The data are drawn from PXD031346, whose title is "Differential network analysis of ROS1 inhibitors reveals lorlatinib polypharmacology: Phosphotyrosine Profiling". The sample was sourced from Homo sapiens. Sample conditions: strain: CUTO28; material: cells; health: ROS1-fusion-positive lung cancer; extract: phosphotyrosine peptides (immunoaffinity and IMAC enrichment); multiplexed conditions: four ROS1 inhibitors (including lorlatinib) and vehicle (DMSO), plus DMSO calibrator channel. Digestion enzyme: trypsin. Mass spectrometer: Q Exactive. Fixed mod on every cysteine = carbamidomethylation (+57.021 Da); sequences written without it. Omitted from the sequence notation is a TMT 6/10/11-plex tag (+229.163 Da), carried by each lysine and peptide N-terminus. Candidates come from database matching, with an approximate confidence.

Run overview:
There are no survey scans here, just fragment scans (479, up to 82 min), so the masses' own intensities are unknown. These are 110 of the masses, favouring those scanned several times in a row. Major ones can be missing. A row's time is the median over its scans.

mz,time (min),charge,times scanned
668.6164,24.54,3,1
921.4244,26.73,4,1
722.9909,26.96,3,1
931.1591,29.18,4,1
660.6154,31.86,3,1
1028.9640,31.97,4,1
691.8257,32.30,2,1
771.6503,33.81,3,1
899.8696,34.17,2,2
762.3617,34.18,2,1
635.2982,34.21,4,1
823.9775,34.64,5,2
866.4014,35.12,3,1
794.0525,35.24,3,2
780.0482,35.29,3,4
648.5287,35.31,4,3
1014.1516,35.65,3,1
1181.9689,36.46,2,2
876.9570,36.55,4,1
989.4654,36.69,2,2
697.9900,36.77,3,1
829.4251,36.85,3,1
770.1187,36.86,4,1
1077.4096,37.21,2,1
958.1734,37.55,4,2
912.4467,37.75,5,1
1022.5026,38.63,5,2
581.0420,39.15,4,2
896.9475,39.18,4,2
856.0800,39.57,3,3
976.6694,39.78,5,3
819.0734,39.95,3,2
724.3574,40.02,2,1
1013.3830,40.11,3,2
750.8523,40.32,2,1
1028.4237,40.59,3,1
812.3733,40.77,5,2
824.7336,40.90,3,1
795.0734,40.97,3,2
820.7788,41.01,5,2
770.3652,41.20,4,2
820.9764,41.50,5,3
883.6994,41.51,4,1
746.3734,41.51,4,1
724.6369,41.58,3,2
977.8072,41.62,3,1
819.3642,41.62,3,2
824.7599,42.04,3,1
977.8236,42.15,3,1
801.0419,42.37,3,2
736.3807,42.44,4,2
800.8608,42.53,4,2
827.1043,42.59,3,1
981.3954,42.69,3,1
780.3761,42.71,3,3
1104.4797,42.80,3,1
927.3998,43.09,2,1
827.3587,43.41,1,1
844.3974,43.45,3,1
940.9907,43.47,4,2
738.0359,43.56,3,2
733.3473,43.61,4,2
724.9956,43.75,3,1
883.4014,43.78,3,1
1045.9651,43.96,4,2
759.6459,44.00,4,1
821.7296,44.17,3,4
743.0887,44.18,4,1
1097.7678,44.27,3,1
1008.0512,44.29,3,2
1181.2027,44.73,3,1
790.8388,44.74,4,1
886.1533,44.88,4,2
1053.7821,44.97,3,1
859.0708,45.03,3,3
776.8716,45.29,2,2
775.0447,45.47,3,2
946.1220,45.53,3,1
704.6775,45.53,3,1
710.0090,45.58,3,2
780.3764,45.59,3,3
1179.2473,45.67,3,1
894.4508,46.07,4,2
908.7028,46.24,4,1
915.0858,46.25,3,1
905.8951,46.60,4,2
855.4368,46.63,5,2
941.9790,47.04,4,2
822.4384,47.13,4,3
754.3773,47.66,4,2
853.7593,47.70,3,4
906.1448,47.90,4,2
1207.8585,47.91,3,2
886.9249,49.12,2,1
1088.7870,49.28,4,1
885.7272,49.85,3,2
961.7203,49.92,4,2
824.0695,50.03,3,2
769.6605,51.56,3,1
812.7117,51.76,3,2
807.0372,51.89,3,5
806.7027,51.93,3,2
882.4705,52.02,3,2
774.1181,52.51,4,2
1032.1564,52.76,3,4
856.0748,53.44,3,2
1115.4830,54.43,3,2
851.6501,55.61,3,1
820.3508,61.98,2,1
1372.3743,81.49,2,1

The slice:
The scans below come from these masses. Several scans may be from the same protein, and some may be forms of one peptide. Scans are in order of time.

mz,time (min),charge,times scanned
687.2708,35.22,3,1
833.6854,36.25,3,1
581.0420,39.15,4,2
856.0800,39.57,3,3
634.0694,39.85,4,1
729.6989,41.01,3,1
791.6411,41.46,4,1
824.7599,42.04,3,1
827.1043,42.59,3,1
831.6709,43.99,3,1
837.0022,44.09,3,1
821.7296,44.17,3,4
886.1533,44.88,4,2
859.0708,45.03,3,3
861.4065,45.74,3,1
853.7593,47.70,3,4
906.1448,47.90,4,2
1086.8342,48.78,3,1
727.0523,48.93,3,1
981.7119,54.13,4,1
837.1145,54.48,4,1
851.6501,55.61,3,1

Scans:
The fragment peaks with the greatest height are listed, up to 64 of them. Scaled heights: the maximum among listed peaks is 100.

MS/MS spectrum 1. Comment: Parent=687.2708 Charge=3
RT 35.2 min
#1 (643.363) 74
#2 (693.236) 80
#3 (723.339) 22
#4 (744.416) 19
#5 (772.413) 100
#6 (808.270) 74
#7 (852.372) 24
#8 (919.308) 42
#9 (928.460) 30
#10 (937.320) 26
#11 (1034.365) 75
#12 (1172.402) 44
Proposed peptide: ASSPAESS[Phospho]PEDSGY[Phospho]MR (prob. 65%) or ASSPAES[Phospho]SPEDSGY[Phospho]MR (prob. 15%) or ASS[Phospho]PAESSPEDSGY[Phospho]MR (prob. 10%)
Annotation, assuming the first:
m/z 643.363: b5
m/z 693.236: y5
m/z 772.413: b6
m/z 808.270: y6
m/z 919.308: y7-H2O
m/z 928.460: b8-H3PO4
m/z 937.320: y7
m/z 1034.365: y8

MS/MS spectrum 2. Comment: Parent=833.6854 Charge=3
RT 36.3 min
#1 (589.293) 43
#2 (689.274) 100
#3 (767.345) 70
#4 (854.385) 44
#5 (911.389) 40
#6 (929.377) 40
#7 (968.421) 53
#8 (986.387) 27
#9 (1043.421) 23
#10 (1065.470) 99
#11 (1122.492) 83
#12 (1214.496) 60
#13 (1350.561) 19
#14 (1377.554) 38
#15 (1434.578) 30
Proposed peptide: NMGGPY[Phospho]GGGNYGPGGSGGSGGYGGR (prob. 90%)
Annotation:
m/z 589.293: b4
m/z 767.345: y9
m/z 854.385: y10
m/z 911.389: y11
m/z 929.377: b6
m/z 968.421: y12
m/z 986.387: b7
m/z 1043.421: b8
m/z 1065.470: y13
m/z 1122.492: y14
m/z 1214.496: b10
m/z 1377.554: b11
m/z 1434.578: b12

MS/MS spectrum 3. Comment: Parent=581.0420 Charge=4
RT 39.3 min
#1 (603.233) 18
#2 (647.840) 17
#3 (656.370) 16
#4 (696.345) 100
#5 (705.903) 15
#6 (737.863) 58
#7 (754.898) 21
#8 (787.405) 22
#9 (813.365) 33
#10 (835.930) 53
Proposed peptide: HVSPVT[Phospho]PPREVPIY[Phospho]ANR (prob. 85%) or HVS[Phospho]PVTPPREVPIY[Phospho]ANR (prob. 5%)
Annotation, assuming the first:
m/z 603.233: y4
m/z 656.370: b10-H3PO4^2
m/z 696.345: y11^2
m/z 705.903: b11-H3PO4^2
m/z 737.863: y12-H3PO4^2
m/z 754.898: b11^2
m/z 787.405: y13-H3PO4^2
m/z 813.365: y6
m/z 835.930: y14-H3PO4^2

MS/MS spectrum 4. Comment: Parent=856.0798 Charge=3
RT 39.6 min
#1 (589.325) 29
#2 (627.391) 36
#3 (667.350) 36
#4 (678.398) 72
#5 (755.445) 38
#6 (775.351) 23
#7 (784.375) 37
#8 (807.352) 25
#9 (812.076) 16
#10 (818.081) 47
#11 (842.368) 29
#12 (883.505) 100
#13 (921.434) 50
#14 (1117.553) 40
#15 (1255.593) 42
Proposed peptide: FIHQQPQS[Phospho]SSPVY[Phospho]GSSAK (prob. 50%) or FIHQQPQSSS[Phospho]PVY[Phospho]GSSAK (prob. 35%) or FIHQQPQSS[Phospho]SPVY[Phospho]GSSAK (prob. 5%)
Annotation, assuming the first:
m/z 589.325: b8-H3PO4^2
m/z 627.391: b3
m/z 678.398: y5
m/z 755.445: b4
m/z 842.368: y13^2
m/z 883.505: b5
m/z 921.434: y6
m/z 1117.553: y8

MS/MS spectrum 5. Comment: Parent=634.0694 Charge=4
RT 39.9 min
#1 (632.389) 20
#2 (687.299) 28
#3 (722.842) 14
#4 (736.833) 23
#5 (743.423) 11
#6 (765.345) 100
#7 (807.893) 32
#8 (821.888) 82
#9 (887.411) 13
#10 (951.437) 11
Proposed peptide: EDSARVY[Phospho]ENVGLMQQQK (prob. 90%)
Annotation:
m/z 632.389: y3
m/z 687.299: b9^2
m/z 736.833: b10^2
m/z 743.423: y4-NH3
m/z 765.345: b11^2
m/z 821.888: b12^2
m/z 887.411: b13^2
m/z 951.437: b14^2

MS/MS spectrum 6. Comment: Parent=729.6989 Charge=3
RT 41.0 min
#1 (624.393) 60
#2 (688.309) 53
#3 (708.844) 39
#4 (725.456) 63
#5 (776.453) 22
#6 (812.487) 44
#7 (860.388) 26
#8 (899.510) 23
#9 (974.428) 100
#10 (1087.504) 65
Proposed peptide: QTSAY[Phospho]NISNSSTFTK (prob. 85%)
Annotation:
m/z 624.393: y3
m/z 725.456: y4
m/z 812.487: y5
m/z 860.388: b5
m/z 899.510: y6
m/z 974.428: b6
m/z 1087.504: b7

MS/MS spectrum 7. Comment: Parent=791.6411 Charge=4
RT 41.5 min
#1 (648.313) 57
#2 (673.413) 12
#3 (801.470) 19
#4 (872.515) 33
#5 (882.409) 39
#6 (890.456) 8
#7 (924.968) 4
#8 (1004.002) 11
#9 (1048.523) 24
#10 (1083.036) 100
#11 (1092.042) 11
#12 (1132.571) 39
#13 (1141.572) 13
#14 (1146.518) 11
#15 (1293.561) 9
Proposed peptide: SLGSVQAPSY[Phospho]GARPVSSAASVYAGAGGSGSR (prob. 85%)
Annotation:
m/z 648.313: y8
m/z 673.413: b5
m/z 801.470: b6
m/z 872.515: b7
m/z 882.409: y10
m/z 890.456: b15^2
m/z 924.968: b16-H2O^2
m/z 1004.002: b18-H2O^2
m/z 1048.523: b19^2
m/z 1083.036: b20-H2O^2
m/z 1092.042: b20^2
m/z 1132.571: b21-H2O^2
m/z 1141.572: b21^2
m/z 1146.518: y24^2

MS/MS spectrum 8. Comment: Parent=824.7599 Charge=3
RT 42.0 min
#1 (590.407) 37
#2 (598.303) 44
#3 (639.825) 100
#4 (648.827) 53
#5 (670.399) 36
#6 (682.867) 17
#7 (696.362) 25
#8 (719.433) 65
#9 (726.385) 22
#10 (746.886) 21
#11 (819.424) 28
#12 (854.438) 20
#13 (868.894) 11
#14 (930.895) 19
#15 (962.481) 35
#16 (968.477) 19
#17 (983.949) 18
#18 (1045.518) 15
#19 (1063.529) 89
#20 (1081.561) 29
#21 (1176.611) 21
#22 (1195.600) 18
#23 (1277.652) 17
Proposed peptide: HSSGQQNLNTITY[Phospho]ETLK (prob. 99%)
Annotation:
m/z 590.407: y3
m/z 639.825: b10-H2O^2
m/z 648.827: b10^2
m/z 696.362: y9^2
m/z 746.886: b12-H2O^2
m/z 854.438: b6
m/z 868.894: b13-NH3^2
m/z 962.481: y5
m/z 968.477: b7
m/z 983.949: b15-NH3^2
m/z 1045.518: y6-H2O
m/z 1063.529: y6
m/z 1081.561: b8
m/z 1176.611: y7
m/z 1195.600: b9
m/z 1277.652: y8

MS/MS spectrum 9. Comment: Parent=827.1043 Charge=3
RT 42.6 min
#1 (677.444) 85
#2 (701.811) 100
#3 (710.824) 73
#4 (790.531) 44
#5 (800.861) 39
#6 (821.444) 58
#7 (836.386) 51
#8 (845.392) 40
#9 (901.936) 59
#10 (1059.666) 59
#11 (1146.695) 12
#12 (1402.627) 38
Proposed peptide: SGRDY[Phospho]STVSASPTALSTLK (prob. 55%)
Annotation:
m/z 677.444: y4
m/z 701.811: b11-H2O^2
m/z 710.824: b11^2
m/z 790.531: y5
m/z 800.861: b13-H2O^2
m/z 836.386: b14-H2O^2
m/z 845.392: b14^2
m/z 901.936: b15^2
m/z 1059.666: y8
m/z 1146.695: y9
m/z 1402.627: b11-H2O

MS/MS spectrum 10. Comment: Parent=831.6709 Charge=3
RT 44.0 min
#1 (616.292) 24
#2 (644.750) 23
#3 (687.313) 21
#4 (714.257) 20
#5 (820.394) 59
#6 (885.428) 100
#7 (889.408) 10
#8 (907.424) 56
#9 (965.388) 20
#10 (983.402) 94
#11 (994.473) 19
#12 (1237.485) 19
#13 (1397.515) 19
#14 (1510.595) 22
Proposed peptide: TASDTDSSY[Phospho]CIPTAGMS[Phospho]PSR (prob. 70%) or TASDTDSSY[Phospho]CIPTAGMSPS[Phospho]R (prob. 15%)
Annotation, assuming the first:
m/z 616.292: y6-H3PO4
m/z 714.257: y6
m/z 820.394: b6
m/z 885.428: y9-H3PO4
m/z 889.408: b7-H2O
m/z 907.424: b7
m/z 965.388: y9-H2O
m/z 983.402: y9
m/z 1237.485: b9
m/z 1397.515: b10
m/z 1510.595: b11

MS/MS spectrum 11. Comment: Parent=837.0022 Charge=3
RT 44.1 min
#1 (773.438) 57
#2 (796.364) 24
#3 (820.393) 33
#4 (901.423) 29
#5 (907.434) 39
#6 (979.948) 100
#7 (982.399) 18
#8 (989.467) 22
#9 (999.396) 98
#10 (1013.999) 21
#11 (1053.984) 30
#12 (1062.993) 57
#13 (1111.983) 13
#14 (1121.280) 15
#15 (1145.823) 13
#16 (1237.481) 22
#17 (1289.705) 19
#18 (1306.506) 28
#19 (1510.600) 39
Proposed peptide: TASDTDSSY[Phospho]CIPTAGM[Oxidation]S[Phospho]PSR (prob. 40%) or TASDTDSSY[Phospho]CIPTAGM[Oxidation]SPS[Phospho]R (prob. 10%)
Annotation, assuming the first:
m/z 820.393: b6
m/z 901.423: y9-H3PO4
m/z 907.434: b7
m/z 999.396: y9
m/z 1237.481: b9
m/z 1510.600: b11

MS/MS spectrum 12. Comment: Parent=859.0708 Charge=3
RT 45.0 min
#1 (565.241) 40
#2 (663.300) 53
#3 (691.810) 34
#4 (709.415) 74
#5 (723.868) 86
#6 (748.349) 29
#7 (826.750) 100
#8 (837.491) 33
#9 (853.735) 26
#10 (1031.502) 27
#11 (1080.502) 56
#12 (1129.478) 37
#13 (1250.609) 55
Proposed peptide: RSDSAS[Phospho]SEPVGIY[Phospho]QGFEK (prob. 30%) or RSDS[Phospho]ASSEPVGIY[Phospho]QGFEK (prob. 25%) or RS[Phospho]DSASSEPVGIY[Phospho]QGFEK (prob. 25%) or RSDSASS[Phospho]EPVGIY[Phospho]QGFEK (prob. 5%)
Annotation, assuming the first:
m/z 565.241: b8^2
m/z 663.300: b10^2
m/z 691.810: b11^2
m/z 709.415: y4
m/z 723.868: y10^2
m/z 748.349: b12^2
m/z 1031.502: b8-H3PO4
m/z 1080.502: y6
m/z 1129.478: b8
m/z 1250.609: y8

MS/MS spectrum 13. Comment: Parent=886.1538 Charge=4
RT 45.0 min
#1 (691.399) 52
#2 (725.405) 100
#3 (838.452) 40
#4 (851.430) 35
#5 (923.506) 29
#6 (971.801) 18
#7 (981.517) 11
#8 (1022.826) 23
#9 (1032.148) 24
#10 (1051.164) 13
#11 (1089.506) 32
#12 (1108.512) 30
Proposed peptide: QVAYCPSGKPEGLNYACLTHSGY[Phospho]GDGSD (prob. 25%) or QVAYCPSGKPEGLNY[Phospho]ACLTHSGYGDGSD (prob. 20%)
Annotation, assuming the first:
m/z 691.399: b4
m/z 725.405: b9^2
m/z 838.452: b11^2
m/z 851.430: b5
m/z 923.506: b13^2

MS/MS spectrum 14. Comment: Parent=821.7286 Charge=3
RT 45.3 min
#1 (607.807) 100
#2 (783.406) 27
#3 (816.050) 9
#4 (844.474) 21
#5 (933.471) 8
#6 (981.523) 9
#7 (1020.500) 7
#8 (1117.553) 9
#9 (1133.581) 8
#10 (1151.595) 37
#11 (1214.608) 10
Proposed peptide: LSLEGDHST[Phospho]PPSAY[Phospho]GSVK (prob. 65%) or LSLEGDHS[Phospho]TPPSAY[Phospho]GSVK (prob. 25%)
Annotation, assuming the first:
m/z 607.807: y9^2
m/z 816.050: precursor-NH3^3
m/z 933.471: y6
m/z 981.523: b7
m/z 1020.500: y7
m/z 1117.553: y8
m/z 1151.595: b9-H3PO4
m/z 1214.608: y9

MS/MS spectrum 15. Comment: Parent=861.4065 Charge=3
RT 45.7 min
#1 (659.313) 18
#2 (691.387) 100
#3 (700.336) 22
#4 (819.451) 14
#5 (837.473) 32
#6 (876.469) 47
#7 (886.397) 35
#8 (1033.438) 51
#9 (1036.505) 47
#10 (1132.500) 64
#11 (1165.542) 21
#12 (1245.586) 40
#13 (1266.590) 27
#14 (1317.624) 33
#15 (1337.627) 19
Proposed peptide: EGLNY[Phospho]M[Oxidation]VLATECGQGEEK (prob. 99%)
Annotation:
m/z 691.387: y4
m/z 819.451: y5
m/z 876.469: y6
m/z 886.397: b5
m/z 1033.438: b6
m/z 1036.505: y7
m/z 1132.500: b7
m/z 1165.542: y8
m/z 1245.586: b8
m/z 1266.590: y9
m/z 1337.627: y10

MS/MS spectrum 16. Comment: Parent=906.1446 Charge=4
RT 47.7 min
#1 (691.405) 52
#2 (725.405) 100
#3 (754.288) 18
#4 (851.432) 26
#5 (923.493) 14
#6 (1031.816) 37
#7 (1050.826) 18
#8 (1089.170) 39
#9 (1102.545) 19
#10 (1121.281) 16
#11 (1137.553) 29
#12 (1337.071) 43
Proposed peptide: QVAYCPSGKPEGLNY[Phospho]ACLTHSGY[Phospho]GDGSD (prob. 35%)
Annotation:
m/z 691.405: b4
m/z 725.405: b9^2
m/z 754.288: internal PEGLNY[Phospho]
m/z 851.432: b5
m/z 923.493: b13^2
m/z 1137.553: b16^2

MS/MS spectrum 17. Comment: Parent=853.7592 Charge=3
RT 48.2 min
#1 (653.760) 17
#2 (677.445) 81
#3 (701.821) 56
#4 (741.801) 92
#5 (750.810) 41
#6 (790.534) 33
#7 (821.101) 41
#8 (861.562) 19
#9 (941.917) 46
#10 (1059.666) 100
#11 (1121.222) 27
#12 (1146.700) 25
Proposed peptide: SGRDY[Phospho]STVS[Phospho]ASPTALSTLK (prob. 15%) or SGRDY[Phospho]STVSAS[Phospho]PTALSTLK (prob. 15%) or SGRDY[Phospho]S[Phospho]TVSASPTALSTLK (prob. 15%) or SGRDY[Phospho]ST[Phospho]VSASPTALSTLK (prob. 10%)
Annotation, assuming the first:
m/z 677.445: y4
m/z 701.821: b11-H3PO4^2
m/z 741.801: b11-H2O^2
m/z 750.810: b11^2
m/z 790.534: y5
m/z 821.101: precursor-H3PO4^3
m/z 861.562: y6
m/z 941.917: b15^2
m/z 1059.666: y8
m/z 1146.700: y9

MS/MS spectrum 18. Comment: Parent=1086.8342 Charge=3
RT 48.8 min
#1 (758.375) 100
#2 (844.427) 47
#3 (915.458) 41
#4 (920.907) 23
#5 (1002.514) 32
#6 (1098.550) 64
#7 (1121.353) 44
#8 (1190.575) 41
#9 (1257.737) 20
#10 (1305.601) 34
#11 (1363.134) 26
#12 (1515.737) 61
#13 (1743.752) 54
Proposed peptide: IAPCPSQDSLY[Phospho]SDPLDSTSAQAGEGVQR (prob. 85%)
Annotation:
m/z 758.375: y15^2
m/z 844.427: y8
m/z 915.458: y9
m/z 1098.550: b8
m/z 1190.575: y12
m/z 1305.601: y13
m/z 1515.737: y15
m/z 1743.752: b13

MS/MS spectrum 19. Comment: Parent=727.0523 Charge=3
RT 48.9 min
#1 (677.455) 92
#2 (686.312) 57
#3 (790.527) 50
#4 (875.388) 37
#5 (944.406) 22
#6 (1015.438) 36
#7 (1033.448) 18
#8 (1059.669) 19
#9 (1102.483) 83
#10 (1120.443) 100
Proposed peptide: DY[Phospho]STVSASPTALSTLK (prob. 90%)
Annotation:
m/z 790.527: y5
m/z 875.388: b5
m/z 944.406: b6-H2O
m/z 1015.438: b7-H2O
m/z 1033.448: b7
m/z 1059.669: y8
m/z 1102.483: b8-H2O

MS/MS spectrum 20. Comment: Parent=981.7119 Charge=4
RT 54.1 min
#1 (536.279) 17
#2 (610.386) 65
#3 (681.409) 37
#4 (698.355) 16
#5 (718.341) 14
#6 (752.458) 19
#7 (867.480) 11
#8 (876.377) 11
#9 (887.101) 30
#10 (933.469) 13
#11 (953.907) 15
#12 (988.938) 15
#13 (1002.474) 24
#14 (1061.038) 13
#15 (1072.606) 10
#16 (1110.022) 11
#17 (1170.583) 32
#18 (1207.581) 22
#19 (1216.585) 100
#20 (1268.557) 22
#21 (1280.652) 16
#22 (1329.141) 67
Proposed peptide: no peptide assigned

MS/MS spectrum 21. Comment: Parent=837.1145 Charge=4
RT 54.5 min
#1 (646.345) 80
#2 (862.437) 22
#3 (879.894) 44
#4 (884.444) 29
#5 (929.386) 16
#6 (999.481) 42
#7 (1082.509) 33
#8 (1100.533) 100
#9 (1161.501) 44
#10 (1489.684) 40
Proposed peptide: GIQLY[Phospho]DTPYEPEGQSVDS[Phospho]DSESTVSPR (prob. 85%)
Annotation:
m/z 646.345: y6
m/z 862.437: y8
m/z 879.894: y17-H3PO4^2
m/z 884.444: b5
m/z 999.481: b6
m/z 1082.509: b7-H2O
m/z 1100.533: b7
m/z 1161.501: y11-H3PO4
m/z 1489.684: b10

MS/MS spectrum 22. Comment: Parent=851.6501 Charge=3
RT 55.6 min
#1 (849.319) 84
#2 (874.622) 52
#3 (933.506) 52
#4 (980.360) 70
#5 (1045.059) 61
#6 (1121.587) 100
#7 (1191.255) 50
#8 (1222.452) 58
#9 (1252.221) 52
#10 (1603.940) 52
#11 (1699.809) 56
Proposed peptide: SM[Oxidation]GY[Phospho]DDLDYGMMSDY[Phospho]GTAR (prob. 60%)
Annotation:
m/z 849.319: y7
m/z 980.360: y8
m/z 1222.452: b8

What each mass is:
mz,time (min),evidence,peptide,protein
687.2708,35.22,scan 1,ASSPAESS[Phospho]PEDSGY[Phospho]MR (site uncertain),IRS2
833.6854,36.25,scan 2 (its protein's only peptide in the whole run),NMGGPY[Phospho]GGGNYGPGGSGGSGGYGGR,HNRNPA2B1 (rests on one peptide)
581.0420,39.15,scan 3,HVSPVT[Phospho]PPREVPIY[Phospho]ANR (site uncertain),ADAM9
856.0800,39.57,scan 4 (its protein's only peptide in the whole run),FIHQQPQS[Phospho]SSPVY[Phospho]GSSAK (site uncertain),PXN (rests on one peptide)
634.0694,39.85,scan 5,EDSARVY[Phospho]ENVGLMQQQK,PTPN11
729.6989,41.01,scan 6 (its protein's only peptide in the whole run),QTSAY[Phospho]NISNSSTFTK,PLXNA1 (rests on one peptide)
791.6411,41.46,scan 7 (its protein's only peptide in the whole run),SLGSVQAPSY[Phospho]GARPVSSAASVYAGAGGSGSR,KRT18 (or a close relative) (rests on one peptide)
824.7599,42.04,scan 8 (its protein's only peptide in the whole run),HSSGQQNLNTITY[Phospho]ETLK,CRCP (rests on one peptide)
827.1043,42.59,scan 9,SGRDY[Phospho]STVSASPTALSTLK (uncertain),"ARHGEF5, if the peptide is right"
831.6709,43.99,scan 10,TASDTDSSY[Phospho]CIPTAGMS[Phospho]PSR (site uncertain),GAB1
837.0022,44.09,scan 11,TASDTDSSY[Phospho]CIPTAGM[Oxidation]S[Phospho]PSR (only a guess),"GAB1, if the peptide is right"
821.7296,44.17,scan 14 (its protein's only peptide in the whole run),LSLEGDHST[Phospho]PPSAY[Phospho]GSVK (site uncertain),ANXA2 (or a close relative) (rests on one peptide)
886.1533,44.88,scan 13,QVAYCPSGKPEGLNYACLTHSGY[Phospho]GDGSD (only a guess),"ROS1, if the peptide is right"
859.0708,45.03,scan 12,RSDSAS[Phospho]SEPVGIY[Phospho]QGFEK (site uncertain),PRKCD
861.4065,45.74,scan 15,EGLNY[Phospho]M[Oxidation]VLATECGQGEEK,ROS1
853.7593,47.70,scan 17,SGRDY[Phospho]STVS[Phospho]ASPTALSTLK (only a guess),"ARHGEF5, if the peptide is right"
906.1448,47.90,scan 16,QVAYCPSGKPEGLNY[Phospho]ACLTHSGY[Phospho]GDGSD (only a guess),"ROS1, if the peptide is right"
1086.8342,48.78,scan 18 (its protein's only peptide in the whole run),IAPCPSQDSLY[Phospho]SDPLDSTSAQAGEGVQR,DOK1 (rests on one peptide)
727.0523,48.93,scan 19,DY[Phospho]STVSASPTALSTLK,ARHGEF5
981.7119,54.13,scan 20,unlabelled,-
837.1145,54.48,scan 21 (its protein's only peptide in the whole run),GIQLY[Phospho]DTPYEPEGQSVDS[Phospho]DSESTVSPR,SHB (rests on one peptide)
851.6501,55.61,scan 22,SM[Oxidation]GY[Phospho]DDLDYGMMSDY[Phospho]GTAR (uncertain),"CTNND1, if the peptide is right"